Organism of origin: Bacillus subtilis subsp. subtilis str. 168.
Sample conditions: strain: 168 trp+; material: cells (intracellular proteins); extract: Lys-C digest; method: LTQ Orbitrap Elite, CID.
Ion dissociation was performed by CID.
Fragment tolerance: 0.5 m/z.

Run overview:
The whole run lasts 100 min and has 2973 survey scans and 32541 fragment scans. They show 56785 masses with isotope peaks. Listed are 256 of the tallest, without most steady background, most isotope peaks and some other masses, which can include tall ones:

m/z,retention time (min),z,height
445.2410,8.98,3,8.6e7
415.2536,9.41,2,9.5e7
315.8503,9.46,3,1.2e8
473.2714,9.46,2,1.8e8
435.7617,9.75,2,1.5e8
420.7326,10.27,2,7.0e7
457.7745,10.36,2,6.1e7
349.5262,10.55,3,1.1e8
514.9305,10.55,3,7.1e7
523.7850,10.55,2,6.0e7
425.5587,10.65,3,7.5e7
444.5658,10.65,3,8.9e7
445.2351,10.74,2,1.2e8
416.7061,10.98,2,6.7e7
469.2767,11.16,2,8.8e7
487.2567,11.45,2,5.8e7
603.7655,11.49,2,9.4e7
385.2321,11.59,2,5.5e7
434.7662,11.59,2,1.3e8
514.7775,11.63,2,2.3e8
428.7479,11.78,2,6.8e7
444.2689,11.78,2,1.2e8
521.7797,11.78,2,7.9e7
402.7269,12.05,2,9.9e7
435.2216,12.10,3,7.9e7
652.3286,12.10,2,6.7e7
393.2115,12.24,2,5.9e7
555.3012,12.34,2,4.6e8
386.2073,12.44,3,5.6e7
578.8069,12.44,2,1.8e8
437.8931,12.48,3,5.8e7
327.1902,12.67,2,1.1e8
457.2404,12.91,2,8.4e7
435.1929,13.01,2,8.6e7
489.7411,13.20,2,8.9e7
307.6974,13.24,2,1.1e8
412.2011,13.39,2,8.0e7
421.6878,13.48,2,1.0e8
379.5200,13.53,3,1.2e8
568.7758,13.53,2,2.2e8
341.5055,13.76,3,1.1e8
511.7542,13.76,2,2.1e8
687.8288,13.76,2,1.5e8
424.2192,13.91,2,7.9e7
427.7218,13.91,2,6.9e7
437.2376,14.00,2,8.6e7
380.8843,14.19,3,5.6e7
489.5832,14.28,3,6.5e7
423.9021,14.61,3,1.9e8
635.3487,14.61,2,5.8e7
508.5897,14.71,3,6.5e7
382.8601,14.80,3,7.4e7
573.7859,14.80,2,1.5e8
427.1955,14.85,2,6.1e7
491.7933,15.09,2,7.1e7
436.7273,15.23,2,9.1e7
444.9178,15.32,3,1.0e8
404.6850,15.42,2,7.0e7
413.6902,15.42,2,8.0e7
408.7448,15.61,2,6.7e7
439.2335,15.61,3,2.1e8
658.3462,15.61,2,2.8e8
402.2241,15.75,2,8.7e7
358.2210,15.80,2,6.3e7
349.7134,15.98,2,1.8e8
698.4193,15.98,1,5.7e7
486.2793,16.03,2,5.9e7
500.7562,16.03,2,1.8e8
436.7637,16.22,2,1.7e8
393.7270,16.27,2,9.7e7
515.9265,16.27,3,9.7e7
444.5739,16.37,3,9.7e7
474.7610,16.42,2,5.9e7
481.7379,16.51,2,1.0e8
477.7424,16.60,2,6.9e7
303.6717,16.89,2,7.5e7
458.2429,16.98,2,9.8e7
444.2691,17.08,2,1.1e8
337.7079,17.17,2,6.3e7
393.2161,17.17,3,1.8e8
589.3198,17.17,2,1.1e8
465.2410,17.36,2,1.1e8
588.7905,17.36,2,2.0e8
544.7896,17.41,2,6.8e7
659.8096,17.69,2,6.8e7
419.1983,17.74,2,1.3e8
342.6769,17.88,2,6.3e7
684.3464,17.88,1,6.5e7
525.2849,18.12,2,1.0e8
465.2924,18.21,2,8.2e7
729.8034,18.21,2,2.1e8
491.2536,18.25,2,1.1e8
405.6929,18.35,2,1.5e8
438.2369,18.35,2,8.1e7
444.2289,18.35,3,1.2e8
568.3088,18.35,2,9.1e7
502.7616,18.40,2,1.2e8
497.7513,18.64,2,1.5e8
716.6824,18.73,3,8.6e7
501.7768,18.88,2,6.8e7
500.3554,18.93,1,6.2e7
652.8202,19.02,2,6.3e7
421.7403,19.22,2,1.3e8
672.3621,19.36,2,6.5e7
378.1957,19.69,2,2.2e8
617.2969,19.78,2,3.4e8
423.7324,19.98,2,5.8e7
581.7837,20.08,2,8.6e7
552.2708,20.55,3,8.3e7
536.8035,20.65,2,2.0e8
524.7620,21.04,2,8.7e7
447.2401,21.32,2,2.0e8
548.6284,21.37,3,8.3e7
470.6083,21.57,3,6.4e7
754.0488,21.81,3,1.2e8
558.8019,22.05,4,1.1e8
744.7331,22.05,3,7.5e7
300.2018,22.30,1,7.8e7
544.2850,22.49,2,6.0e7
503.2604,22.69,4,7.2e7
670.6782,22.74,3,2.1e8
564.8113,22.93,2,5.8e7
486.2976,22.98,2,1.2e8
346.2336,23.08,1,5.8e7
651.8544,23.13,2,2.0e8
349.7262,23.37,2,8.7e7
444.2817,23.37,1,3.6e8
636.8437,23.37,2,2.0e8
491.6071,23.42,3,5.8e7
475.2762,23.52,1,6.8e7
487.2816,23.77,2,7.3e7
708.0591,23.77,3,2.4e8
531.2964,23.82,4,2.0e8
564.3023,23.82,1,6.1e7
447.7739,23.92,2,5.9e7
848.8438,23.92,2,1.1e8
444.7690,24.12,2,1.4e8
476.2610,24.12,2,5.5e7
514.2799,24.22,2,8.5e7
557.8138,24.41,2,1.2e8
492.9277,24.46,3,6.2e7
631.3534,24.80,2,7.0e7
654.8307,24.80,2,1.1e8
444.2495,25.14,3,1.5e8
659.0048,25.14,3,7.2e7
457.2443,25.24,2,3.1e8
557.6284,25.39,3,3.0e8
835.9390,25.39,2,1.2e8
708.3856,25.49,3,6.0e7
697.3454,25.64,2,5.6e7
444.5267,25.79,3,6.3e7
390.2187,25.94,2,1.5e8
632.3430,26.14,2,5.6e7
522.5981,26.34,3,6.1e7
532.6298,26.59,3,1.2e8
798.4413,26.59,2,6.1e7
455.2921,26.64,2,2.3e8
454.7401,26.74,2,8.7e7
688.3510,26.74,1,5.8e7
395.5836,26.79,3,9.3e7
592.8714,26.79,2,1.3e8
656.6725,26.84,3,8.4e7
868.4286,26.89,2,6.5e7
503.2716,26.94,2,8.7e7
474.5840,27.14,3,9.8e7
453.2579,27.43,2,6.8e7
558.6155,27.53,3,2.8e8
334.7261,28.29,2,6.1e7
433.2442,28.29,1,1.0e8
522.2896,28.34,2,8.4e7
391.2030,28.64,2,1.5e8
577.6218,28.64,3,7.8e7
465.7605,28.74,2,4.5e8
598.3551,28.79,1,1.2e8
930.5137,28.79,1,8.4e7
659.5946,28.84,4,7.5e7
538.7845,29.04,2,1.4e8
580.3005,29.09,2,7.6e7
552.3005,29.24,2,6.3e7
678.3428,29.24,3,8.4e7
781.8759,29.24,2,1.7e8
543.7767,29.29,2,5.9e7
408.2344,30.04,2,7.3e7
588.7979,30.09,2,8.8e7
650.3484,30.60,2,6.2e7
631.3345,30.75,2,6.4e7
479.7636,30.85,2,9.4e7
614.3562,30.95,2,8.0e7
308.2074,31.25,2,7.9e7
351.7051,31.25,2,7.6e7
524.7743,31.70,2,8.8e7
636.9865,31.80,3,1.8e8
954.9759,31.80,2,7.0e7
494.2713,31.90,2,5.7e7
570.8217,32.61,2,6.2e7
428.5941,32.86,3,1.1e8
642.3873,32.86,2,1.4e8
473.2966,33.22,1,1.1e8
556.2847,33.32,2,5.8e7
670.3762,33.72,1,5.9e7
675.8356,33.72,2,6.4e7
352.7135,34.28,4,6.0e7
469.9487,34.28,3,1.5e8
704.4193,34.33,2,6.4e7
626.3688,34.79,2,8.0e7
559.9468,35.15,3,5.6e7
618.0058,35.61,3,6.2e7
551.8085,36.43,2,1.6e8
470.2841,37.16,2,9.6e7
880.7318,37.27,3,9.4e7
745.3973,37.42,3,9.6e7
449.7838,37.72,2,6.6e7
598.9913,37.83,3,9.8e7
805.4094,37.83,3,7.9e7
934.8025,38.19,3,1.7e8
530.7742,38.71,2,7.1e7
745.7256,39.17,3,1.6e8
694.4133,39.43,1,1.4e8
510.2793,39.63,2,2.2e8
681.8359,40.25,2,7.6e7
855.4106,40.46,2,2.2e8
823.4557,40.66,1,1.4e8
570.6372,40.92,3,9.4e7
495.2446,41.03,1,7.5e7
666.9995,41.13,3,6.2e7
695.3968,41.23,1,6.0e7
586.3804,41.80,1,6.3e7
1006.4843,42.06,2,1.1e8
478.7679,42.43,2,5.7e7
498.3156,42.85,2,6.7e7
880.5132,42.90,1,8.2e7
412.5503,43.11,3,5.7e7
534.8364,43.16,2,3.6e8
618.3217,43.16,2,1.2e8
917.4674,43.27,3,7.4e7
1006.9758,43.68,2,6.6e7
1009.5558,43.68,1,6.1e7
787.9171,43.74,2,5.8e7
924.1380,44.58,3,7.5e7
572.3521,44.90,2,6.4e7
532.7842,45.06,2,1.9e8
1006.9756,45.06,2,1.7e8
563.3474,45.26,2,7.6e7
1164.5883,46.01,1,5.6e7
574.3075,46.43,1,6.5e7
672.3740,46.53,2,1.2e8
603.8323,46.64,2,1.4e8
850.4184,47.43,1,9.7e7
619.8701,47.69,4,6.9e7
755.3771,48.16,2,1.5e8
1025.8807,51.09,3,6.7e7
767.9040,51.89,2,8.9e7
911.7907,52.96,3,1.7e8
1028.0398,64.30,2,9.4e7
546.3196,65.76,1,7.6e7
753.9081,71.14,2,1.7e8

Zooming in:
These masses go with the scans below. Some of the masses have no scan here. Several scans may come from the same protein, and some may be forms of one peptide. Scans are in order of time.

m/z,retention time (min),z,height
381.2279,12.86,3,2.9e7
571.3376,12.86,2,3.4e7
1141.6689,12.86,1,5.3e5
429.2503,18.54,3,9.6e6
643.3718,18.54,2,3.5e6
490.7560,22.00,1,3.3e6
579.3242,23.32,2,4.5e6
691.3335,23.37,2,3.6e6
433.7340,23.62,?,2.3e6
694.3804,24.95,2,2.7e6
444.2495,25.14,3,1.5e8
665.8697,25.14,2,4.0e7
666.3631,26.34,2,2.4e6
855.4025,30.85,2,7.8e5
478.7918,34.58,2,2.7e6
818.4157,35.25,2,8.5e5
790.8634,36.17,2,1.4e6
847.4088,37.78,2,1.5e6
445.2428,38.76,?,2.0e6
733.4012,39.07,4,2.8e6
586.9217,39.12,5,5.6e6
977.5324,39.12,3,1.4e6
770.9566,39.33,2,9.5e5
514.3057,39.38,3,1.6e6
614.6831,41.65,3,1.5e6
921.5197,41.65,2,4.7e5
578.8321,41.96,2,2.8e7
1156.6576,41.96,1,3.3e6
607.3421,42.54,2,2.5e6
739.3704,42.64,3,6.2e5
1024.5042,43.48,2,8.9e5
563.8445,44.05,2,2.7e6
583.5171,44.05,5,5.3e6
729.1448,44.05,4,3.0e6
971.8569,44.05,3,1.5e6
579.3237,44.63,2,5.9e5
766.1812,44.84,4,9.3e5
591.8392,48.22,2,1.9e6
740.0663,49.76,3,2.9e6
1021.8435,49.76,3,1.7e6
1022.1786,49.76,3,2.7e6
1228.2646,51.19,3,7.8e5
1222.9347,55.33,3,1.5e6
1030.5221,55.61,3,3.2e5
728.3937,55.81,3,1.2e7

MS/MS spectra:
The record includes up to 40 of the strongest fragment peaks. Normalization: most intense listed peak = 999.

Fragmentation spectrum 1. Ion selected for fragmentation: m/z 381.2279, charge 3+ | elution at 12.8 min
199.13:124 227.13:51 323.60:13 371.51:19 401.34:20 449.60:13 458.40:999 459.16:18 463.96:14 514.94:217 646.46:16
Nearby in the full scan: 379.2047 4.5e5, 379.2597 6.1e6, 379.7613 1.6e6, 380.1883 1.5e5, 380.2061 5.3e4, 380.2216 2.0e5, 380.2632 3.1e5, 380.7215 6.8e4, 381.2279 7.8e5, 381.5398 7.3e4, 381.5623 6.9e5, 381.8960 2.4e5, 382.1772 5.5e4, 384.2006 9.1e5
Peptide candidates: {"LINERGNVVK": 0.90}
Fragment assignments: [(199.13, "a2"), (227.13, "b2"), (458.40, "y8²⁺"), (514.94, "y9²⁺")]

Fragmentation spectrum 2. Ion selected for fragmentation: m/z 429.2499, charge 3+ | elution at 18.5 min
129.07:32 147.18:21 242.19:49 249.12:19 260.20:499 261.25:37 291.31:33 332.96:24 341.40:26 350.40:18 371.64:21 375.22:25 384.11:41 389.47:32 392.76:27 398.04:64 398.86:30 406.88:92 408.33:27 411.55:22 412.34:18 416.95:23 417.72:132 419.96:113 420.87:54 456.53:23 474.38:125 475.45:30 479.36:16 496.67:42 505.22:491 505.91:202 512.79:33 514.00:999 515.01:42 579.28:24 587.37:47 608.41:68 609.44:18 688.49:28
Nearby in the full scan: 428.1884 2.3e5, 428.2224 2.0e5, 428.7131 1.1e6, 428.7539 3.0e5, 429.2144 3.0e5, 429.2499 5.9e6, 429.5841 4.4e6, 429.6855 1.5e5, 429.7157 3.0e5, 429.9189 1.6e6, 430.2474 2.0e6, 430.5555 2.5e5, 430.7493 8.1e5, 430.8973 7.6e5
Peptide candidates: {"KKPEDTIVDIK": 0.99}
Fragment assignments: [(147.18, "y1"), (260.20, "y2"), (375.22, "y3"), (406.88, "b7²⁺"), (474.38, "y4"), (475.45, "y4 isotope"), (505.22, "b9-H2O²⁺ or b9-NH3²⁺"), (514.00, "b9²⁺"), (579.28, "y10²⁺"), (587.37, "y5"), (688.49, "y6")]

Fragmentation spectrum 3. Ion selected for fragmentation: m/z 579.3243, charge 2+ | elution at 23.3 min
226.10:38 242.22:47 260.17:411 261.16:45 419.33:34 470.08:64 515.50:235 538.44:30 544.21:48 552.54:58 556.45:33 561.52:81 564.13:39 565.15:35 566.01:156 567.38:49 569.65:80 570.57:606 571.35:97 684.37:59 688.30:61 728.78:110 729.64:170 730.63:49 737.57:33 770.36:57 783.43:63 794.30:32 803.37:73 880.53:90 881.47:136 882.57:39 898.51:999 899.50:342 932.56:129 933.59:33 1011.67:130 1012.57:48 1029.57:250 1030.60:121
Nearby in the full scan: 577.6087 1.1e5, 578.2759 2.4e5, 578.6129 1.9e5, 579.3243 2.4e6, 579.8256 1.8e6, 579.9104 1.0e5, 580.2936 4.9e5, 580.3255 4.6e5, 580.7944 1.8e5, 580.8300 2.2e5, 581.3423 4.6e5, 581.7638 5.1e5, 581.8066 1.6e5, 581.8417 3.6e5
Against scan 2, this peptide measures about 128.09 Da lighter. Recurring here: scan 2's y2 and y6. Shifted by that mass, divided by the ion's charge: scan 2's y10²⁺ to 515.50 (y9²⁺ here).
Peptide candidates: {"KPEDTIVDIK": 0.99}
Fragment assignments: [(226.10, "b2"), (242.22, "y2-H2O"), (260.17, "y2"), (470.08, "b4"), (515.50, "y9²⁺"), (570.57, "precursor-H2O²⁺"), (684.37, "b6"), (688.30, "y6"), (783.43, "b7"), (803.37, "y7"), (880.53, "b8-H2O"), (881.47, "b8-NH3"), (882.57, "b8-NH3 isotope"), (898.51, "b8"), (899.50, "b8 isotope"), (932.56, "y8"), (933.59, "y8 isotope"), (1011.67, "b9"), (1029.57, "y9"), (1030.60, "y9 isotope")]

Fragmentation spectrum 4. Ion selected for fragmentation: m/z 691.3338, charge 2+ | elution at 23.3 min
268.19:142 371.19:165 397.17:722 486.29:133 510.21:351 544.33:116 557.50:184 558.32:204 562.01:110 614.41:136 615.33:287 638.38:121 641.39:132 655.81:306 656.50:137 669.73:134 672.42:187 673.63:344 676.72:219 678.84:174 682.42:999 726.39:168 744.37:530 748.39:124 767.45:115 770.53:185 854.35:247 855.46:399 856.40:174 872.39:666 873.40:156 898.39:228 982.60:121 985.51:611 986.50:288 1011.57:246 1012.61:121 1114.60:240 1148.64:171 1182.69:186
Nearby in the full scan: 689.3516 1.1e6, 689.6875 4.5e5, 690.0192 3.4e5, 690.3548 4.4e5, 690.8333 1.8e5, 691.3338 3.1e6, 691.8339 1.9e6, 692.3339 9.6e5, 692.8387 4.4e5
Peptide candidates: {"(+26.02)-AGLELQEEDHSK": 0.85}
Fragment assignments: [(268.19, "b3"), (371.19, "y3"), (397.17, "b4"), (486.29, "y4"), (510.21, "b5"), (614.41, "y10²⁺"), (615.33, "y5"), (638.38, "b6"), (682.42, "precursor-H2O²⁺"), (726.39, "y6-H2O"), (744.37, "y6"), (767.45, "b7"), (854.35, "y7-H2O"), (872.39, "y7"), (873.40, "y7 isotope"), (985.51, "y8"), (986.50, "y8 isotope"), (1011.57, "b9"), (1012.61, "b9 isotope"), (1114.60, "y9"), (1148.64, "b10")]

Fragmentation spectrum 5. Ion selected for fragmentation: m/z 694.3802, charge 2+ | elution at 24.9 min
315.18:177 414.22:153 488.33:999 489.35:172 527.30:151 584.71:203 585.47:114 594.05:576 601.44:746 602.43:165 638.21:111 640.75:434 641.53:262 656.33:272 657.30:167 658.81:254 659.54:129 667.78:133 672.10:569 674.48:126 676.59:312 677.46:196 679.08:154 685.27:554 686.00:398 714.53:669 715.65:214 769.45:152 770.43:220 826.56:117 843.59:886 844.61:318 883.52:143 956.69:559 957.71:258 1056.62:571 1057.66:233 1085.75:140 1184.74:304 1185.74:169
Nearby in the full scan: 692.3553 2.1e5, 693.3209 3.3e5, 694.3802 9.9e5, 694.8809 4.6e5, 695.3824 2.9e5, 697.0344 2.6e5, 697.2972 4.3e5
Peptide candidates: unassigned

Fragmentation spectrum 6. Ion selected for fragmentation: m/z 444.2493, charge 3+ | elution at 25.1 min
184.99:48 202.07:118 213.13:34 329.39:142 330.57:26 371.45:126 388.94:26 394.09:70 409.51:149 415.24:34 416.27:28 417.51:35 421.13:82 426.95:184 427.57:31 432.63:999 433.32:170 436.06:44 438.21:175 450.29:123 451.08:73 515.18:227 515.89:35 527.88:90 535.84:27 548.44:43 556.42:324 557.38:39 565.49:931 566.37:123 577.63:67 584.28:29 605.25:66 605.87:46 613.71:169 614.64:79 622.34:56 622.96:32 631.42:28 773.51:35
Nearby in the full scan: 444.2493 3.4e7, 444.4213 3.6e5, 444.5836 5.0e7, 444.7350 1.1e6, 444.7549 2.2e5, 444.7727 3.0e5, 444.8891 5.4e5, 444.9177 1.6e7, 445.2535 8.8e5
Peptide candidates: {"SNTELELLRQK": 0.99}
Fragment assignments: [(184.99, "b2-NH3"), (202.07, "b2"), (329.39, "y5²⁺"), (438.21, "precursor-H2O³⁺"), (450.29, "y7²⁺"), (515.18, "y8²⁺"), (556.42, "y9-H2O²⁺"), (565.49, "y9²⁺"), (622.34, "y10²⁺")]

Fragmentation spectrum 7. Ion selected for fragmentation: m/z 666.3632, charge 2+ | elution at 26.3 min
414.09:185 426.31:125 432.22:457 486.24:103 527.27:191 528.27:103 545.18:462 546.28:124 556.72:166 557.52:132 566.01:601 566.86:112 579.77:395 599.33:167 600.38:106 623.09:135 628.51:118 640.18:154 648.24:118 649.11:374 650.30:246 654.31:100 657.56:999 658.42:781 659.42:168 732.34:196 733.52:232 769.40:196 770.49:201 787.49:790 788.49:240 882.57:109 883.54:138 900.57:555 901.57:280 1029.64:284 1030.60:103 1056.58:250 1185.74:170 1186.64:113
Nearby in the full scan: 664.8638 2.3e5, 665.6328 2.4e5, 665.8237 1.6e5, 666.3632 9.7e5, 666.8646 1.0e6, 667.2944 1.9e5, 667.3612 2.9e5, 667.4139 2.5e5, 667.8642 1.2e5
Peptide candidates: {"SNTELELLRQ(+0.98)K": 0.75}
Fragment assignments: [(414.09, "b4-H2O"), (432.22, "b4 or y3"), (527.27, "b5-H2O"), (545.18, "b5"), (546.28, "b5 isotope"), (566.01, "y9²⁺"), (623.09, "y10²⁺"), (657.56, "precursor-H2O²⁺"), (658.42, "y5"), (659.42, "y5 isotope"), (769.40, "b7-H2O"), (770.49, "y6-NH3"), (787.49, "y6"), (788.49, "y6 isotope"), (882.57, "y7-H2O or b8-H2O"), (883.54, "y7-NH3 or b8-NH3"), (900.57, "y7"), (901.57, "y7 isotope"), (1029.64, "y8"), (1030.60, "y8 isotope"), (1056.58, "b9"), (1185.74, "b10"), (1186.64, "b10 isotope")]

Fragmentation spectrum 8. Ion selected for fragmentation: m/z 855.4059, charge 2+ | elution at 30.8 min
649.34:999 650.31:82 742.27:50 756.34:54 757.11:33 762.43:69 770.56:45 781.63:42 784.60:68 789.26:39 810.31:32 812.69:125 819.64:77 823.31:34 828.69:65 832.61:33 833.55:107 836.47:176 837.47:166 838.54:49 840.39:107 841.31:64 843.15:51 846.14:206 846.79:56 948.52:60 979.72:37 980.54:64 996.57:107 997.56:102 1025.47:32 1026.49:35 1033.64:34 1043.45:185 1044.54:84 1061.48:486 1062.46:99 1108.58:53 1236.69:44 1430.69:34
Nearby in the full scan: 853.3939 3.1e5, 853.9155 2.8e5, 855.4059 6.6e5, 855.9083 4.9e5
Peptide candidates: {"LSDSAQQM(+15.99)AIPEFEK": 0.90}
Fragment assignments: [(649.34, "y5"), (650.31, "y5 isotope"), (762.43, "y6"), (833.55, "y7"), (948.52, "b9"), (980.54, "y8"), (1033.64, "a10"), (1043.45, "b10-H2O"), (1061.48, "b10"), (1062.46, "b10 isotope"), (1108.58, "y9"), (1236.69, "y10")]

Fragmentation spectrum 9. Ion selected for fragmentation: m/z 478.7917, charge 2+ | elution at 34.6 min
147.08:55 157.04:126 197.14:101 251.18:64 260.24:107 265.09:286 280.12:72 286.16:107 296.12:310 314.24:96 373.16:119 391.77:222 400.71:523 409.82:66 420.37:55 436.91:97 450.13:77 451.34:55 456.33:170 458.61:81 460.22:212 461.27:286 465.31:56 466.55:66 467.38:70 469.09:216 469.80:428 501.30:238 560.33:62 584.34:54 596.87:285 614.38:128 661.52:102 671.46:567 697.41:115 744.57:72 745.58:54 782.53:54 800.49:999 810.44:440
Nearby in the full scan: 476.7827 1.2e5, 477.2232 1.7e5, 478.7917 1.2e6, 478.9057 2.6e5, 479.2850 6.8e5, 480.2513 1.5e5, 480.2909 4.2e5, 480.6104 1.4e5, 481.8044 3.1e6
Peptide candidates: {"GVEGLQILK": 0.99}
Fragment assignments: [(147.08, "y1"), (157.04, "b2"), (251.18, "y4²⁺"), (260.24, "y2"), (286.16, "b3"), (373.16, "y3"), (391.77, "y7-H2O²⁺"), (400.71, "y7²⁺"), (456.33, "b5"), (469.80, "precursor-H2O²⁺"), (501.30, "y4"), (584.34, "b6"), (614.38, "y5"), (671.46, "y6"), (697.41, "b7"), (800.49, "y7"), (810.44, "b8")]

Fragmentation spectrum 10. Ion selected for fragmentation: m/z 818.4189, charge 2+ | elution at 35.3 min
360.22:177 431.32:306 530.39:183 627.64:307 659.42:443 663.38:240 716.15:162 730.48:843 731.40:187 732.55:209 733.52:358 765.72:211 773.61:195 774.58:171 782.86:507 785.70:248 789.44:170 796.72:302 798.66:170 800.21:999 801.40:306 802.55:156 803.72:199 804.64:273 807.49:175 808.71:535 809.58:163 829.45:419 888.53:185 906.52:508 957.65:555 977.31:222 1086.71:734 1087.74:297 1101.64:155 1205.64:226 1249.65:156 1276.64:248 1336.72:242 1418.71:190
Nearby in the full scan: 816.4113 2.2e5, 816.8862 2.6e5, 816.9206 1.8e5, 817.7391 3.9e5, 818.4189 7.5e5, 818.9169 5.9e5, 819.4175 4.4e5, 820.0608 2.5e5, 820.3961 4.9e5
Peptide candidates: {"AVESYEQVAEVAAAAK": 0.99}
Fragment assignments: [(360.22, "y4"), (431.32, "y5"), (530.39, "y6"), (659.42, "y7"), (730.48, "y8"), (731.40, "y8 isotope"), (733.52, "y14²⁺"), (782.86, "y15²⁺"), (789.44, "b7-H2O"), (807.49, "b7"), (829.45, "y9"), (888.53, "b8-H2O"), (906.52, "b8"), (957.65, "y10"), (1086.71, "y11"), (1087.74, "y11 isotope"), (1205.64, "b11"), (1249.65, "y12"), (1276.64, "b12"), (1336.72, "y13"), (1418.71, "b14")]

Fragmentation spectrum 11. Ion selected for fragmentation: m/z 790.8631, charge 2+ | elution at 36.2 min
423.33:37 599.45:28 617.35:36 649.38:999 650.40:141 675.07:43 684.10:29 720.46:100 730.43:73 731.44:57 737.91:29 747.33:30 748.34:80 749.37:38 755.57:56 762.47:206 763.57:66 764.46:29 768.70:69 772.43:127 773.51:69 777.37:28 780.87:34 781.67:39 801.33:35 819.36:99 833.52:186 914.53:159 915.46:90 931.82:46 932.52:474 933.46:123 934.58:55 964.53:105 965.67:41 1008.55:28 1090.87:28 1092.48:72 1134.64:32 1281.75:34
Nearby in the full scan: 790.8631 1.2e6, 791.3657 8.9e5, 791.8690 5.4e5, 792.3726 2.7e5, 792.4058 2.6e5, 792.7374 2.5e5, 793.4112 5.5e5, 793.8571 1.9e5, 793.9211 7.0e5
Relative to scan 8, the neutral mass is about 129.09 Da lighter. Recurring here: scan 8's y5, y6 and y7. Moved by the same mass: that scan's b9 to 819.36 (b8 here), b10 to 932.52 (b9 here).
Peptide candidates: {"SDSAQQMAIPEFEK": 0.99}
Fragment assignments: [(423.33, "y3"), (617.35, "b6"), (649.38, "y5"), (650.40, "y5 isotope"), (730.43, "b7-H2O"), (747.33, "y13²⁺"), (748.34, "b7"), (749.37, "b7 isotope"), (762.47, "y6"), (763.57, "y6 isotope"), (801.33, "b8-H2O"), (819.36, "b8"), (833.52, "y7"), (914.53, "b9-H2O"), (932.52, "b9"), (933.46, "b9 isotope"), (964.53, "y8"), (965.67, "y8 isotope"), (1092.48, "y9")]

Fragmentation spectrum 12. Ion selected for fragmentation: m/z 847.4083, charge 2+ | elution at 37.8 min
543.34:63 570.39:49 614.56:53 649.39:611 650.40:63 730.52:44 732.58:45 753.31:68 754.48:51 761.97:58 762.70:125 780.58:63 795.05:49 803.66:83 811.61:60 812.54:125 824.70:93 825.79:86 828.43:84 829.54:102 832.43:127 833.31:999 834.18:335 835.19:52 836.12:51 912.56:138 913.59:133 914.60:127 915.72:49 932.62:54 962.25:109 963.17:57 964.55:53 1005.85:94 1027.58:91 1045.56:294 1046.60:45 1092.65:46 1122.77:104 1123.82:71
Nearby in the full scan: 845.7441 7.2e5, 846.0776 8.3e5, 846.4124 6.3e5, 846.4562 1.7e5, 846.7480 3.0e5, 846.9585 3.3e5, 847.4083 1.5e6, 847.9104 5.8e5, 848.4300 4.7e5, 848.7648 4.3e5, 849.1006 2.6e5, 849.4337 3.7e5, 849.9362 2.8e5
Relative to scan 8, the neutral mass is about 16.00 Da lighter. Shared peaks include that scan's y5, y6 and y7. Shifted by that mass: scan 8's b9 to 932.62, b10 to 1045.56, y8 to 964.55, y9 to 1092.65.
Peptide candidates: {"LSDSAQQMAIPEFEK": 0.90}
Fragment assignments: [(649.39, "y5"), (650.40, "y5 isotope"), (730.52, "b7"), (762.70, "y6"), (833.31, "y7"), (834.18, "y7 isotope"), (932.62, "b9"), (964.55, "y8"), (1027.58, "b10-H2O"), (1045.56, "b10"), (1046.60, "b10 isotope"), (1092.65, "y9")]

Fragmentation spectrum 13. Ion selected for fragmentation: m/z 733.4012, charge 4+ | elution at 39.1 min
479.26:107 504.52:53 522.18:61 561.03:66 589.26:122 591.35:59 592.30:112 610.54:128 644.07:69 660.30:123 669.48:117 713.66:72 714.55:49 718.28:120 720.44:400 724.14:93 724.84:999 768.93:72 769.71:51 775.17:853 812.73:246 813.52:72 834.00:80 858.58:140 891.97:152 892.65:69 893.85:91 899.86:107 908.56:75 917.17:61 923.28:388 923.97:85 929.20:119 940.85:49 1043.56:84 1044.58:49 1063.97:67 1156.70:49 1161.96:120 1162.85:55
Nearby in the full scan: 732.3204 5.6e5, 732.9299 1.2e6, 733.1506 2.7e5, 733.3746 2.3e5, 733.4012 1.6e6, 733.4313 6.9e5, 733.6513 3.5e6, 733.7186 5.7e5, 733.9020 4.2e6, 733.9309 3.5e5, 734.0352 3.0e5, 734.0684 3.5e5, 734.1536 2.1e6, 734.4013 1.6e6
Peptide candidates: {"QETHLPVFVDVTHSTGRRDLLLPTAK": 0.90}
Fragment assignments: [(479.26, "b4-NH3"), (589.26, "y16³⁺"), (591.35, "b5-H2O"), (592.30, "b5-NH3 or y10²⁺"), (775.17, "y21³⁺"), (812.73, "y22³⁺"), (858.58, "y23³⁺"), (891.97, "y24³⁺"), (940.85, "y17²⁺"), (1161.96, "y21²⁺")]

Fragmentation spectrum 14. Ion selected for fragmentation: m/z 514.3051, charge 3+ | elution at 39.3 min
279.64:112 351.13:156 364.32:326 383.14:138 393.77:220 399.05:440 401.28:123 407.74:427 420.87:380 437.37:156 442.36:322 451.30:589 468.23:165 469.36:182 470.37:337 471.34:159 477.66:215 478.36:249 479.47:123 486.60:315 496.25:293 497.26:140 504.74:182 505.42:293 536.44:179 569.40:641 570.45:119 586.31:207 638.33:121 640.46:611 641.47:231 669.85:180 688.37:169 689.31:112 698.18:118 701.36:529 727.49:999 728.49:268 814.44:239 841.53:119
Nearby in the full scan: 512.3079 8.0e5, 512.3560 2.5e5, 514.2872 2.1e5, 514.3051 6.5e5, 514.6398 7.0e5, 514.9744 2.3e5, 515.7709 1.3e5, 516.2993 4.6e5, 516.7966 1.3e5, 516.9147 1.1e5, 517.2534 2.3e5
Peptide candidates: {"TRNTLDISAVPILK": 0.99}
Fragment assignments: [(351.13, "b6²⁺"), (364.32, "y7²⁺"), (407.74, "b7²⁺"), (420.87, "y8²⁺"), (442.36, "b8-H2O²⁺"), (451.30, "b8²⁺"), (470.37, "y4"), (486.60, "b9²⁺"), (536.44, "b10²⁺"), (569.40, "y5"), (570.45, "y5 isotope"), (586.31, "b5"), (640.46, "y6"), (698.18, "b13²⁺"), (701.36, "b6"), (727.49, "y7"), (728.49, "y7 isotope"), (814.44, "b7")]

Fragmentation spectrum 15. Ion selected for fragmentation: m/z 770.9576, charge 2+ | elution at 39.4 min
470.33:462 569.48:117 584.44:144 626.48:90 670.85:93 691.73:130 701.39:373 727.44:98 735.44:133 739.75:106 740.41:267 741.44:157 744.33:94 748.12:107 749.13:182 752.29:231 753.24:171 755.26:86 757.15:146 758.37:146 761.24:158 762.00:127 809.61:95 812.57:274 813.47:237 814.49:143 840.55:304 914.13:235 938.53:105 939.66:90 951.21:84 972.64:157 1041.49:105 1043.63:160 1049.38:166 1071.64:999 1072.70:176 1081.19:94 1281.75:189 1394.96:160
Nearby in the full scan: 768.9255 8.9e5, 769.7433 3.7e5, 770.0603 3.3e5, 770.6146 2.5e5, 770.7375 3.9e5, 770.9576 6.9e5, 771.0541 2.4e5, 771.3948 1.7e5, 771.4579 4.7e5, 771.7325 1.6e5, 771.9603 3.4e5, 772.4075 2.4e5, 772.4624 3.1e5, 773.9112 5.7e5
Same neutral mass as scan 14, at another charge and at about the same time. The peaks in common include that scan's b6, b7, y4, y5 and y7.
Peptide candidates: {"TRNTLDISAVPILK": 0.99}
Fragment assignments: [(470.33, "y4"), (569.48, "y5"), (701.39, "b6"), (727.44, "y7"), (814.49, "b7"), (840.55, "y8"), (972.64, "b9"), (1043.63, "a10"), (1071.64, "b10"), (1072.70, "b10 isotope"), (1281.75, "b12"), (1394.96, "b13")]

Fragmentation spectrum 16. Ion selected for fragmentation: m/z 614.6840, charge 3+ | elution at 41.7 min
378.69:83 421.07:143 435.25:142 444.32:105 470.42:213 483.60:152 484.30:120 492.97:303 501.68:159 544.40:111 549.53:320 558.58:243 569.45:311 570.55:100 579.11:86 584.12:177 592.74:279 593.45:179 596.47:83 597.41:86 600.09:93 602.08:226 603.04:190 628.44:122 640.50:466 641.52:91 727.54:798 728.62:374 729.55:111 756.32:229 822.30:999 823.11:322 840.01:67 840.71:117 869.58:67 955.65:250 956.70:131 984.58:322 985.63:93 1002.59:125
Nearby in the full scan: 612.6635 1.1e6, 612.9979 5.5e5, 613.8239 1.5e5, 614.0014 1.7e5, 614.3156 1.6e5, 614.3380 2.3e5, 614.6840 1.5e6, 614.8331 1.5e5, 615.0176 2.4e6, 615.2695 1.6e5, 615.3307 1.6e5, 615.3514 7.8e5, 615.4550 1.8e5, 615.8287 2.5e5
Relative to scan 15, the neutral mass is about 301.13 Da heavier. The peaks in common include that scan's y4, y5, y7 and y8. Shifted by that mass: that scan's b6 to 1002.59 (b9 here).
Peptide candidates: {"ETATRNTLDISAVPILK": 0.90}
Fragment assignments: [(421.07, "y8²⁺"), (435.25, "b8-H2O²⁺"), (444.32, "b8²⁺"), (470.42, "y4"), (492.97, "b9-H2O²⁺"), (501.68, "b9²⁺"), (549.53, "b10-H2O²⁺"), (558.58, "b10²⁺"), (569.45, "y5"), (570.55, "y5 isotope"), (602.08, "b11²⁺"), (628.44, "b12-H2O²⁺"), (640.50, "y6"), (641.52, "y6 isotope"), (727.54, "y7"), (728.62, "y7 isotope"), (840.71, "y8"), (869.58, "b8-H2O"), (955.65, "y9"), (956.70, "y9 isotope"), (984.58, "b9-H2O"), (985.63, "b9-H2O isotope"), (1002.59, "b9")]

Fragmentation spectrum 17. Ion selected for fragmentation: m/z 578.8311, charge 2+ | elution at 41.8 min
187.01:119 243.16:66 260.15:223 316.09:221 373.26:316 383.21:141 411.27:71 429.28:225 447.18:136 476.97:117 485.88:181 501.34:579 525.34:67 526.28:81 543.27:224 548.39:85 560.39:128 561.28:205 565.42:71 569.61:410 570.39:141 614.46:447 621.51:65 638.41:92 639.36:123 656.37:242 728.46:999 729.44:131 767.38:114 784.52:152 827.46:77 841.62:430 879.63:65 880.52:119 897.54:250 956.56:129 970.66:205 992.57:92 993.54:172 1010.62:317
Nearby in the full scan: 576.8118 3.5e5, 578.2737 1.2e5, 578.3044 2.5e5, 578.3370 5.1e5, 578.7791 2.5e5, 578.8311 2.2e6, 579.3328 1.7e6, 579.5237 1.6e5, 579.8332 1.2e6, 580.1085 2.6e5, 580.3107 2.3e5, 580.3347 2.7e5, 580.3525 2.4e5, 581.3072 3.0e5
Peptide candidates: {"ADELNLQILK": 0.99}
Fragment assignments: [(187.01, "b2"), (243.16, "y2-NH3"), (260.15, "y2"), (316.09, "b3"), (373.26, "y3"), (411.27, "b4-H2O"), (429.28, "b4"), (476.97, "y8-H2O²⁺"), (485.88, "y8²⁺"), (501.34, "y4"), (525.34, "b5-H2O"), (526.28, "b5-NH3"), (543.27, "b5"), (569.61, "precursor-H2O²⁺"), (614.46, "y5"), (638.41, "b6-H2O"), (639.36, "b6-NH3"), (656.37, "b6"), (728.46, "y6"), (729.44, "y6 isotope"), (767.38, "b7-NH3"), (784.52, "b7"), (841.62, "y7"), (879.63, "b8-H2O"), (880.52, "b8-NH3"), (897.54, "b8"), (970.66, "y8"), (992.57, "b9-H2O"), (993.54, "b9-NH3"), (1010.62, "b9")]

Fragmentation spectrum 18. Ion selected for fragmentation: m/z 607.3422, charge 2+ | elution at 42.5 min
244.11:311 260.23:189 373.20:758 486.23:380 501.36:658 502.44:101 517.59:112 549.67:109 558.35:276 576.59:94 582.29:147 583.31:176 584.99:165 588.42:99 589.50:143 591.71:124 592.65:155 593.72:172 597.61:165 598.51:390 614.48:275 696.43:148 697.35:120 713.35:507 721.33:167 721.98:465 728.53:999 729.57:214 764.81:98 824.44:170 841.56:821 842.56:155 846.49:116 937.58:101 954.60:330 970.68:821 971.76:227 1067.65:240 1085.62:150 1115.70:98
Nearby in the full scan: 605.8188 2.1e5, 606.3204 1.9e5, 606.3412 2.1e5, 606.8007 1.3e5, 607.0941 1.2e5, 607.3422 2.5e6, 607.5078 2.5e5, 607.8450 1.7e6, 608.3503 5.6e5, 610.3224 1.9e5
Peptide candidates: {"(+57.02)-ADELNLQILK": 0.40, "AD(+57.02)ELNLQILK": 0.40}
These differ only in where the modification sits.
Fragment assignments, taking the likeliest candidate: [(244.11, "b2"), (260.23, "y2"), (373.20, "b3"), (486.23, "b4"), (501.36, "y4"), (502.44, "y4 isotope"), (582.29, "b5-H2O"), (583.31, "b5-NH3"), (598.51, "precursor-H2O²⁺"), (614.48, "y5"), (696.43, "b6-NH3"), (713.35, "b6"), (728.53, "y6"), (729.57, "y6 isotope"), (824.44, "b7-NH3"), (841.56, "y7"), (842.56, "y7 isotope"), (937.58, "b8-NH3"), (954.60, "b8"), (970.68, "y8"), (971.76, "y8 isotope"), (1067.65, "b9"), (1085.62, "y9")]

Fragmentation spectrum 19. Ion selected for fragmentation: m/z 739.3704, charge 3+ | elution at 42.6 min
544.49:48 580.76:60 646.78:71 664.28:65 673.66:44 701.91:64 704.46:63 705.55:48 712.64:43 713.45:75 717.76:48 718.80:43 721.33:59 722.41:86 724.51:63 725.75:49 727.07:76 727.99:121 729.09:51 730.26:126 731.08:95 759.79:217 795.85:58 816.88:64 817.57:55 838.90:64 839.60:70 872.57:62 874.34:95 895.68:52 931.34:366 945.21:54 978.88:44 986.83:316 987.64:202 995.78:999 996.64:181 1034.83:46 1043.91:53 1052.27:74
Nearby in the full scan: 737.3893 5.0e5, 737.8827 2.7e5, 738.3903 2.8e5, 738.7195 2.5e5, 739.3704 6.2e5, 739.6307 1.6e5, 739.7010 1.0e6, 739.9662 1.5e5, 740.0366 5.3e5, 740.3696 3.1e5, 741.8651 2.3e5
Peptide candidates: {"IIENNDGPFENSTIQHIFK": 0.90}
Fragment assignments: [(759.79, "y13²⁺"), (816.88, "y14²⁺"), (874.34, "y15²⁺"), (931.34, "y16²⁺"), (995.78, "y17²⁺")]

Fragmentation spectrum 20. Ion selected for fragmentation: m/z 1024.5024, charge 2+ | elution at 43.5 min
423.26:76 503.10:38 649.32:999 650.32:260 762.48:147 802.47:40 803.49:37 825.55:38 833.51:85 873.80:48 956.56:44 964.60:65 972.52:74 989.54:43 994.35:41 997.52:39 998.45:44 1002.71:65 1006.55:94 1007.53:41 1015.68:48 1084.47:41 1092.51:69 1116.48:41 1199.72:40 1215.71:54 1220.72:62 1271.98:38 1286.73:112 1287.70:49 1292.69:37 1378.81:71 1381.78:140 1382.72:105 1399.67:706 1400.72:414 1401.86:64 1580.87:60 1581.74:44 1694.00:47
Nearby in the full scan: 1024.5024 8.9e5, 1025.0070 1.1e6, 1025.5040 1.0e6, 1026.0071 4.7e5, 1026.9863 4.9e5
Compared with scan 12, the neutral mass is about 354.19 Da heavier. Recurring here: that scan's y5, y6, y7, y8 and y9. Shifted by that mass: that scan's b9 to 1286.73 (b13 here), b10 to 1399.67 (b14 here).
Peptide candidates: {"PSVALSDSAQQMAIPEFEK": 0.99}
Fragment assignments: [(423.26, "y3"), (649.32, "y5"), (650.32, "y5 isotope"), (762.48, "y6"), (833.51, "y7"), (956.56, "b10"), (964.60, "y8"), (1015.68, "precursor-H2O²⁺"), (1092.51, "y9"), (1215.71, "b12"), (1220.72, "y10"), (1286.73, "b13"), (1287.70, "b13 isotope"), (1378.81, "y12"), (1381.78, "b14-H2O"), (1399.67, "b14"), (1400.72, "b14 isotope"), (1580.87, "y14"), (1581.74, "y14 isotope"), (1694.00, "y15")]

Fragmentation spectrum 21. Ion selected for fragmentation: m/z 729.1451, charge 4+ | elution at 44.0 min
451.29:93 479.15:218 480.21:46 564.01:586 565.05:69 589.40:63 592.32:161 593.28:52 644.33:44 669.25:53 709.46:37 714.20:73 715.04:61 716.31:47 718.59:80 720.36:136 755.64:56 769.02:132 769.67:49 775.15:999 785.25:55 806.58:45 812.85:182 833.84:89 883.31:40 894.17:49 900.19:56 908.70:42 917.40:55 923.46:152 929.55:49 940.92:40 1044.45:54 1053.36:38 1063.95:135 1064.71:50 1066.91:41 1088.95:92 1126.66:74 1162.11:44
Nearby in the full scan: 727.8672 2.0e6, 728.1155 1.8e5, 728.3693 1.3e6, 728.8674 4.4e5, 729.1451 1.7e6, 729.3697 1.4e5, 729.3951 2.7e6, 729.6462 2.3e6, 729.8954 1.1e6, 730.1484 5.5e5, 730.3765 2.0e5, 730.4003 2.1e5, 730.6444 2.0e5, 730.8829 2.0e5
Peptide candidates: {"(-17.03)-QETHLPVFVDVTHSTGRRDLLLPTAK": 0.90}
Fragment assignments: [(451.29, "a4"), (479.15, "b4"), (480.21, "b4 isotope"), (592.32, "b5"), (593.28, "b5 isotope"), (720.36, "b19³⁺"), (755.64, "y7"), (769.02, "y21-H2O³⁺"), (775.15, "y21³⁺"), (812.85, "y22³⁺"), (833.84, "y15²⁺ or b22³⁺"), (883.31, "y16²⁺"), (923.46, "b25³⁺"), (1063.95, "y19²⁺")]

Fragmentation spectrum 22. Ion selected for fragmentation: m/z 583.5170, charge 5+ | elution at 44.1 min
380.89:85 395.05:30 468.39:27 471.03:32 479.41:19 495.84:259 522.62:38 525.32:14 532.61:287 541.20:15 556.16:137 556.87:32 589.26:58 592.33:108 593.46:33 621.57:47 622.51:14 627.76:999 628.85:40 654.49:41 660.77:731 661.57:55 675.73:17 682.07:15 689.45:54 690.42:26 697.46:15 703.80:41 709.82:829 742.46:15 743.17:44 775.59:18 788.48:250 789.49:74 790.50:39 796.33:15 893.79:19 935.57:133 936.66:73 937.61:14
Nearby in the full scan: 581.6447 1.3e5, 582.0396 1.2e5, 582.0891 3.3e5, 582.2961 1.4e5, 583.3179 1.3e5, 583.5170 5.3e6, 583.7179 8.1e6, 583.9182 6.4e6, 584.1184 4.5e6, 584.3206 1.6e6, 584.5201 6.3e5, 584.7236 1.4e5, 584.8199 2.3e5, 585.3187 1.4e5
Peptide candidates: {"(-17.03)-QETHLPVFVDVTHSTGRRDLLLPTAK": 0.90}
Fragment assignments: [(468.39, "b8²⁺"), (556.16, "y15³⁺"), (589.26, "y16³⁺"), (592.33, "b5"), (593.46, "b5 isotope"), (627.76, "y17³⁺"), (660.77, "y18³⁺"), (689.45, "b6"), (690.42, "b6 isotope"), (709.82, "y19³⁺"), (788.48, "b7"), (789.49, "b7 isotope"), (935.57, "b8"), (936.66, "b8 isotope")]

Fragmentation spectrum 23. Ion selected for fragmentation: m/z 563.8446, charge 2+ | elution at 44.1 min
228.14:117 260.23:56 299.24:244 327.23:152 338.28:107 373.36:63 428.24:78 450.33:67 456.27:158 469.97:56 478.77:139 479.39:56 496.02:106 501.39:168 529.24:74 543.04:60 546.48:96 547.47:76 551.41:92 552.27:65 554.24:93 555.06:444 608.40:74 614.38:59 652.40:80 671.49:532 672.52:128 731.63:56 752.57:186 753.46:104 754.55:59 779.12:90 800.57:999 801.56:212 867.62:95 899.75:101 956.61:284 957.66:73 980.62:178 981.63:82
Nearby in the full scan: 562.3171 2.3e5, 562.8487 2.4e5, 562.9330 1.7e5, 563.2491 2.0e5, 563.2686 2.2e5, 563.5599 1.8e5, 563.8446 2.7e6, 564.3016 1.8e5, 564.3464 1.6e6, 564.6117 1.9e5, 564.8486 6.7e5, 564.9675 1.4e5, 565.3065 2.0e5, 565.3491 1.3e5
Relative to scan 9, the neutral mass is about 170.11 Da heavier. Shared peaks include that scan's y2, y3, y4, y5, y6 and y7. Shifted by that mass: that scan's b2 to 327.23 (b4 here), b3 to 456.27 (b5 here), b7 to 867.62 (b9 here), b8 to 980.62 (b10 here).
Peptide candidates: {"GLGVEGLQILK": 0.99}
Fragment assignments: [(228.14, "b3"), (260.23, "y2"), (299.24, "a4"), (327.23, "b4"), (373.36, "y3"), (428.24, "a5"), (450.33, "y8²⁺"), (456.27, "b5"), (469.97, "y9-H2O²⁺"), (478.77, "y9²⁺"), (501.39, "y4"), (555.06, "precursor-H2O²⁺"), (608.40, "b7-H2O"), (614.38, "y5"), (671.49, "y6"), (672.52, "y6 isotope"), (800.57, "y7"), (801.56, "y7 isotope"), (867.62, "b9"), (956.61, "y9"), (957.66, "y9 isotope"), (980.62, "b10"), (981.63, "b10 isotope")]

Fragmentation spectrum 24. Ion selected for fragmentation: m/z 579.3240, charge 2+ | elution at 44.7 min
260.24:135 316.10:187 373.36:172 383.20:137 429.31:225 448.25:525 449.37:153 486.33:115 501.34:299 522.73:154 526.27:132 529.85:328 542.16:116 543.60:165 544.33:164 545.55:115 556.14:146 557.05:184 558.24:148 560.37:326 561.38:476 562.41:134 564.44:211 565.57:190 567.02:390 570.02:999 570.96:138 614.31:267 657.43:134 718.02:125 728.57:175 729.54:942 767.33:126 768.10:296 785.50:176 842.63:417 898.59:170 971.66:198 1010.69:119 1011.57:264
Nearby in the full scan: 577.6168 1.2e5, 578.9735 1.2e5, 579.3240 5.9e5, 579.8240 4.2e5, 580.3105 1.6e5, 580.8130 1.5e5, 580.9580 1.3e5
Relative to scan 17, this peptide measures about 0.99 Da heavier. Recurring here: scan 17's b3, b4, y2, y3, y4 and y8²⁺.
Peptide candidates: {"ADELN(+0.98)LQILK": 0.99}
Fragment assignments: [(260.24, "y2"), (316.10, "b3"), (373.36, "y3"), (429.31, "b4"), (486.33, "y8²⁺"), (501.34, "y4"), (526.27, "b5-H2O"), (544.33, "b5"), (570.02, "precursor-H2O²⁺"), (657.43, "b6"), (729.54, "y6"), (785.50, "b7"), (842.63, "y7"), (898.59, "b8"), (971.66, "y8"), (1011.57, "b9")]

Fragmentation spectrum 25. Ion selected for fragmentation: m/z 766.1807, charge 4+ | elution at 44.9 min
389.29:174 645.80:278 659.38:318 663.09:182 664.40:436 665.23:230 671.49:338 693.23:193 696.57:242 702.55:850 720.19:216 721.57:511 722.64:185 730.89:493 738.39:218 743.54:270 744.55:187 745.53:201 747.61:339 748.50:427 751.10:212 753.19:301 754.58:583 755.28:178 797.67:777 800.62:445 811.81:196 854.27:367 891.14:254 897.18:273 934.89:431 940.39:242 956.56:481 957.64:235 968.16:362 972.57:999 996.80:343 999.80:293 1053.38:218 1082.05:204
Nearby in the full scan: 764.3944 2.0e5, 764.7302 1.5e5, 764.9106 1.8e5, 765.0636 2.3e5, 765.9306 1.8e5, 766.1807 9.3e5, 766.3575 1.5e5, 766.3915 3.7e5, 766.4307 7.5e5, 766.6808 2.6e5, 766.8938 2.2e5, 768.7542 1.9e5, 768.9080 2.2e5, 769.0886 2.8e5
Peptide candidates: {"ILRGGAFKPRTSPYDFQGLGVEGLQILK at M+1": 0.90}
Fragment assignments: [(645.80, "b17³⁺"), (671.49, "y6"), (702.55, "b19³⁺"), (721.57, "b20³⁺"), (754.58, "b21³⁺"), (797.67, "b22³⁺"), (800.62, "y7"), (854.27, "b24³⁺"), (897.18, "b25³⁺"), (934.89, "b26³⁺"), (940.39, "b9"), (956.56, "y9"), (957.64, "y9 isotope"), (968.16, "b17²⁺"), (972.57, "b27³⁺"), (996.80, "b18²⁺"), (1053.38, "b19²⁺"), (1082.05, "b20²⁺")]

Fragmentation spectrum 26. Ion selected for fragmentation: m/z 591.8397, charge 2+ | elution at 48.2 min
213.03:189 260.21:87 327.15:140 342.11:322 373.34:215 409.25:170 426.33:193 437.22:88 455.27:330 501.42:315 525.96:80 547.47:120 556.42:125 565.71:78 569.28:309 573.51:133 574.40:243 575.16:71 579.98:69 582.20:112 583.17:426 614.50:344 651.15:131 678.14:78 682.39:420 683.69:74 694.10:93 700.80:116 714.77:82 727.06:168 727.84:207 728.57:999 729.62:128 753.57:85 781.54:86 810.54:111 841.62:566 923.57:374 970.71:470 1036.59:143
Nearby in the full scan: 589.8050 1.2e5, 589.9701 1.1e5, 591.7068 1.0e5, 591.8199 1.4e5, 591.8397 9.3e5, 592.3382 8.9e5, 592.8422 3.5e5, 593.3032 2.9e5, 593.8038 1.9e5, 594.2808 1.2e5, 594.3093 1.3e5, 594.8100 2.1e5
Against scan 17, the neutral mass is about 26.02 Da heavier. Shared peaks include scan 17's y2, y3, y4, y5, y6, y7 and y8. Moved by the same mass: that scan's b2 to 213.03, b3 to 342.11, b4 to 455.27, b5 to 569.28, b6 to 682.39.
Peptide candidates: {"(+26.02)-ADELNLQILK": 0.85}
Fragment assignments: [(213.03, "b2"), (260.21, "y2"), (342.11, "b3"), (373.34, "y3"), (437.22, "b4-H2O"), (455.27, "b4"), (501.42, "y4"), (569.28, "b5"), (583.17, "precursor-H2O²⁺"), (614.50, "y5"), (682.39, "b6"), (728.57, "y6"), (729.62, "y6 isotope"), (810.54, "b7"), (841.62, "y7"), (923.57, "b8"), (970.71, "y8"), (1036.59, "b9")]

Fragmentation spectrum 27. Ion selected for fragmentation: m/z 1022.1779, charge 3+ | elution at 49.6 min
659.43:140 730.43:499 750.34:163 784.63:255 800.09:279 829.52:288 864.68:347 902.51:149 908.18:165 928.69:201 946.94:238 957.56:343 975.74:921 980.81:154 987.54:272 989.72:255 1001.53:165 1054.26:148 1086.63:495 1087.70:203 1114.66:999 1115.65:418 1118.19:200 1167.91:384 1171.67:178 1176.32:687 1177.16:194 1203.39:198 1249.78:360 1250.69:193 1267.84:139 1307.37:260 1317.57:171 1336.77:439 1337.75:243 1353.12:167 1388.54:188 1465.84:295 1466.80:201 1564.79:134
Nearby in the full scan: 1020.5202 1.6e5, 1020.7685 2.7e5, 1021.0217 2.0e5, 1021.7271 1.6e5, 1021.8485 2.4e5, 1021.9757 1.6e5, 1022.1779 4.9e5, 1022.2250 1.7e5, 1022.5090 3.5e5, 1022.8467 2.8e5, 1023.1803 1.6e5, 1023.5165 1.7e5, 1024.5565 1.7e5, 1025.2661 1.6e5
Peptide candidates: {"IGDGQQRFIVGPC(+57.02)AVESYEQVAEVAAAAK at M+1": 0.50, "IGDGEQRFIVGPC(+57.02)AVESYEQVAEVAAAAK": 0.40}
More than one sequence is compatible with the scan.
Fragment assignments, taking the likeliest candidate: [(659.43, "y7"), (730.43, "y8"), (750.34, "b14²⁺"), (800.09, "b15²⁺"), (829.52, "y9"), (864.68, "b16²⁺"), (902.51, "b8"), (908.18, "b17²⁺ or y25³⁺"), (946.94, "y18²⁺"), (957.56, "y10"), (975.74, "y19²⁺"), (987.54, "a9"), (989.72, "b18²⁺"), (1054.26, "b19²⁺"), (1086.63, "y11"), (1087.70, "y11 isotope"), (1114.66, "b10"), (1115.65, "b10 isotope"), (1118.19, "b20²⁺"), (1167.91, "b21²⁺"), (1171.67, "b11"), (1203.39, "b22²⁺"), (1249.78, "y12"), (1267.84, "b23²⁺"), (1317.57, "b24²⁺"), (1336.77, "y13"), (1337.75, "y13 isotope"), (1388.54, "b26²⁺"), (1465.84, "y14"), (1466.80, "y14 isotope"), (1564.79, "y15")]

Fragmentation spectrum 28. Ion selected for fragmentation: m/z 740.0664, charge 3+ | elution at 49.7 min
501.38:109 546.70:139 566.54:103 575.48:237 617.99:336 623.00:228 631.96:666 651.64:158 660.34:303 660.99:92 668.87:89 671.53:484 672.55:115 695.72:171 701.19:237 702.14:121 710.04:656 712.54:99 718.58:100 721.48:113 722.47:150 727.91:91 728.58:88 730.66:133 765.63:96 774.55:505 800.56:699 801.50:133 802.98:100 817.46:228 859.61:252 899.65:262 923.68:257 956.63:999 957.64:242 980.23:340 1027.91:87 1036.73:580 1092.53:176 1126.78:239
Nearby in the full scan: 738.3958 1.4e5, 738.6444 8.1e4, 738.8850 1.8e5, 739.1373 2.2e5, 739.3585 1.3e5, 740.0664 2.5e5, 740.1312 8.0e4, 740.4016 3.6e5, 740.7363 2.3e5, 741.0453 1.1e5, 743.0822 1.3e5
Compared with scan 23, the neutral mass is about 1091.50 Da heavier. The peaks in common include scan 23's y4, y6, y7 and y9.
Peptide candidates: {"PRTSPYDFQGLGVEGLQILK": 0.99}
Fragment assignments: [(501.38, "y4"), (566.54, "b10-H2O²⁺"), (575.48, "b10²⁺"), (623.00, "b11-H2O²⁺"), (631.96, "b11²⁺"), (660.34, "b12²⁺"), (671.53, "y6"), (672.55, "y6 isotope"), (710.04, "b13²⁺"), (765.63, "b14-H2O²⁺"), (774.55, "b14²⁺"), (800.56, "y7"), (801.50, "y7 isotope"), (802.98, "b15²⁺"), (817.46, "b7"), (859.61, "b16²⁺"), (899.65, "y8"), (923.68, "b17²⁺ or y17-H2O²⁺"), (956.63, "y9"), (957.64, "y9 isotope"), (980.23, "b18²⁺"), (1036.73, "b19²⁺"), (1092.53, "b9"), (1126.78, "y11")]

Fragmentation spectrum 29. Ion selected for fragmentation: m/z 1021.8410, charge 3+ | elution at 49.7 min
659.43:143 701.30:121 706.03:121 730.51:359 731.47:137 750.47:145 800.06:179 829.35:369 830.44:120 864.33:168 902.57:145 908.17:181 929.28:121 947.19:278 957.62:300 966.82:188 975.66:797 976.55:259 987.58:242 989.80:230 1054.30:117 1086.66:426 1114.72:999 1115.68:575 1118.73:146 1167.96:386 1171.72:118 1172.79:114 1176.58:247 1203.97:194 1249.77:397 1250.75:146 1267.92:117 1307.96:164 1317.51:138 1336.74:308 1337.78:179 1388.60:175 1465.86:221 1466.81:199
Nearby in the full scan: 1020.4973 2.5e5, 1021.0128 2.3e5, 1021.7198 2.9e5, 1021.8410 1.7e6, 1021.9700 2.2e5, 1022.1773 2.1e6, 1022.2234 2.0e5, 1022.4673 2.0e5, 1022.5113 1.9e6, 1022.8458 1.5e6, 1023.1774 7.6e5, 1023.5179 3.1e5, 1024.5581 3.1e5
Relative to scan 10, this peptide measures about 1427.68 Da heavier. Recurring here: that scan's y7, y8, y10, y11, y12 and y13.
Peptide candidates: {"IGDGQQRFIVGPC(+57.02)AVESYEQVAEVAAAAK": 0.99}
Fragment assignments: [(659.43, "y7"), (730.51, "y8"), (731.47, "y8 isotope"), (750.47, "b14²⁺"), (800.06, "b15²⁺"), (902.57, "b8"), (908.17, "b17²⁺ or y25³⁺"), (947.19, "y18²⁺"), (957.62, "y10"), (975.66, "y19²⁺"), (987.58, "a9"), (989.80, "b18²⁺"), (1054.30, "b19²⁺"), (1086.66, "y11"), (1114.72, "b10"), (1115.68, "b10 isotope"), (1167.96, "b21²⁺"), (1171.72, "b11"), (1249.77, "y12"), (1267.92, "b23²⁺"), (1317.51, "b24²⁺"), (1336.74, "y13"), (1337.78, "y13 isotope"), (1388.60, "b26²⁺"), (1465.86, "y14"), (1466.81, "y14 isotope")]

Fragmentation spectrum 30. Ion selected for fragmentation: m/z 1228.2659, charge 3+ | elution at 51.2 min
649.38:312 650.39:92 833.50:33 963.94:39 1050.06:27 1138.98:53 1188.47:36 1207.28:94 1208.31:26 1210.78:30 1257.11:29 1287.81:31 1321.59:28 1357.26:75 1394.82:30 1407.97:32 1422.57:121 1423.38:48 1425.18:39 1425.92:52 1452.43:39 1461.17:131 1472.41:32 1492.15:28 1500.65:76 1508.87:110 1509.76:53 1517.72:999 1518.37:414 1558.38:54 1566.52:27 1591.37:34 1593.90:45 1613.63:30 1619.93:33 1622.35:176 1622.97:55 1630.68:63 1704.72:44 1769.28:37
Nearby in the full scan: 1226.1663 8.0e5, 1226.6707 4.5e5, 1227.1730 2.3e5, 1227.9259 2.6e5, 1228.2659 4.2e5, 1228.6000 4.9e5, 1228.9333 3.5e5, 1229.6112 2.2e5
Peptide candidates: none found

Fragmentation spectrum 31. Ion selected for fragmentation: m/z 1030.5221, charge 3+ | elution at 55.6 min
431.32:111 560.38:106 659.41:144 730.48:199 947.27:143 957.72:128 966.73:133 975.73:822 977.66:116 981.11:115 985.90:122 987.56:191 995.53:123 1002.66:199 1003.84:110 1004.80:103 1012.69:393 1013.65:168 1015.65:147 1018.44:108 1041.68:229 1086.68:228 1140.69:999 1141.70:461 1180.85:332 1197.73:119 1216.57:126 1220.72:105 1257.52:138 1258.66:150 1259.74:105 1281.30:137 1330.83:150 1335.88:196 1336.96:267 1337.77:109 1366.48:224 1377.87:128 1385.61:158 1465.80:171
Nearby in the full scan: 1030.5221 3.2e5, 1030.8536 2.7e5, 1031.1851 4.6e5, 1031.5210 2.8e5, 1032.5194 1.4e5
Peptide candidates: no reliable match

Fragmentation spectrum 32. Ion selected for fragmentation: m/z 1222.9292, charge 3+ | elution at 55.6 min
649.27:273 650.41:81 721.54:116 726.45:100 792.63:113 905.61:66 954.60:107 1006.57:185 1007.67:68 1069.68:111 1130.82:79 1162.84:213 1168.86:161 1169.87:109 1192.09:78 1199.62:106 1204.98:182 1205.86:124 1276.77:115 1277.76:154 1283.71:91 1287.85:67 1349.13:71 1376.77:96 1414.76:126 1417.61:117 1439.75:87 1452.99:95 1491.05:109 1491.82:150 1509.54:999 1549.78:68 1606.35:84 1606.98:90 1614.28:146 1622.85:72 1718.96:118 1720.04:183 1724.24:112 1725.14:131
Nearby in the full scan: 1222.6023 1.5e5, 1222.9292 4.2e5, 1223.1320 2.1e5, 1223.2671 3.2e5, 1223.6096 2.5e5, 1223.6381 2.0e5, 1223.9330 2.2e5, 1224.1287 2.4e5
Peptide candidates: {"AALAIGADGVMAEVHPDPSVALSDSAQQ(+0.98)MAIPEFEK": 0.40, "AALAIGADGVMAEVHPDPSVALSDSAQ(+0.98)QMAIPEFEK": 0.40}
These differ only in where the modification sits.
Fragment assignments, taking the likeliest candidate: [(649.27, "y5"), (650.41, "y5 isotope"), (1130.82, "y21²⁺"), (1199.62, "y22²⁺ or y35³⁺"), (1287.85, "b27²⁺"), (1349.13, "y25²⁺"), (1414.76, "y26²⁺"), (1417.61, "b29²⁺"), (1509.54, "b31²⁺"), (1622.85, "b33²⁺")]

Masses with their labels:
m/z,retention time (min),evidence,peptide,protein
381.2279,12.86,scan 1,LINERGNVVK,aroA
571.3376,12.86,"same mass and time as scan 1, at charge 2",LINERGNVVK,aroA
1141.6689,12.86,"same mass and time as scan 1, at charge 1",LINERGNVVK,aroA
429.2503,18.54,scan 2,KKPEDTIVDIK,aroA
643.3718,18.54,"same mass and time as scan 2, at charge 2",KKPEDTIVDIK,aroA
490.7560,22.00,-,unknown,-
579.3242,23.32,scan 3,KPEDTIVDIK,aroA
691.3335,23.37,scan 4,(+26.02)-AGLELQEEDHSK,aroA
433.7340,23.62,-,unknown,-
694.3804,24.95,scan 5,unknown,-
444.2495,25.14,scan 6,SNTELELLRQK,aroA
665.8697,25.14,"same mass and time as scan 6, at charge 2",SNTELELLRQK,aroA
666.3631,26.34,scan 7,SNTELELLRQ(+0.98)K (uncertain),"aroA, if the peptide is right"
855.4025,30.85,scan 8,LSDSAQQM(+15.99)AIPEFEK,aroA
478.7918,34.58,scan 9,GVEGLQILK,aroA
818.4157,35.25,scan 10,AVESYEQVAEVAAAAK,aroA
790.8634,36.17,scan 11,SDSAQQMAIPEFEK,aroA
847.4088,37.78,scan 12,LSDSAQQMAIPEFEK,aroA
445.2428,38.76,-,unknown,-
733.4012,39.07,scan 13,QETHLPVFVDVTHSTGRRDLLLPTAK,aroA
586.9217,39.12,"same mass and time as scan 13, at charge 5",QETHLPVFVDVTHSTGRRDLLLPTAK,aroA
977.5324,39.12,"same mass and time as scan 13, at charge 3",QETHLPVFVDVTHSTGRRDLLLPTAK,aroA
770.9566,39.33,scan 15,TRNTLDISAVPILK,aroA
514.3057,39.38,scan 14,TRNTLDISAVPILK,aroA
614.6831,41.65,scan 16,ETATRNTLDISAVPILK,aroA
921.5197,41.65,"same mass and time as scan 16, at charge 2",ETATRNTLDISAVPILK,aroA
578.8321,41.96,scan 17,ADELNLQILK,aroA
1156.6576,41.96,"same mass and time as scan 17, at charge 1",ADELNLQILK,aroA
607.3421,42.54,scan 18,(+57.02)-ADELNLQILK (only a guess),"aroA, if the peptide is right"
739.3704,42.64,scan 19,IIENNDGPFENSTIQHIFK,aroA
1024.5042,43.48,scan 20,PSVALSDSAQQMAIPEFEK,aroA
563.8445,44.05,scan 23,GLGVEGLQILK,aroA
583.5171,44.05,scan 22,(-17.03)-QETHLPVFVDVTHSTGRRDLLLPTAK,aroA
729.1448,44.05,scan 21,(-17.03)-QETHLPVFVDVTHSTGRRDLLLPTAK,aroA
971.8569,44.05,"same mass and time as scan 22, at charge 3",(-17.03)-QETHLPVFVDVTHSTGRRDLLLPTAK,aroA
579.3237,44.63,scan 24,ADELN(+0.98)LQILK,aroA
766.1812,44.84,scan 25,ILRGGAFKPRTSPYDFQGLGVEGLQILK at M+1,aroA
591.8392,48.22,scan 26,(+26.02)-ADELNLQILK,aroA
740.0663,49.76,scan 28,PRTSPYDFQGLGVEGLQILK,aroA
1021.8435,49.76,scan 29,IGDGQQRFIVGPC(+57.02)AVESYEQVAEVAAAAK,aroA
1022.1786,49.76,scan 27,IGDGQQRFIVGPC(+57.02)AVESYEQVAEVAAAAK at M+1 (only a guess),"aroA, if the peptide is right"
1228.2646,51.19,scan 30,unknown,-
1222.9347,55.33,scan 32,AALAIGADGVMAEVHPDPSVALSDSAQQ(+0.98)MAIPEFEK (only a guess),"aroA, if the peptide is right"
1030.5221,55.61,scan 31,unknown,-
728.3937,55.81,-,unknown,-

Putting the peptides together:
- Scans 1, 2, 3, 4, 6, 8, 9, 10, 11, 12, 13, 14, 15, 16, 17, 19, 20, 21, 22, 23, 24, 25, 26, 28 and 29: 19 peptides of Protein AroA(G) (aroA, P39912). These scans cover residues 2-32, 58-76, 81-92, 100-110, 114-142, 148-175, 267-309 and 327-345 of its 358 residues. Scans 7, 18, 27 and 32 may belong here too.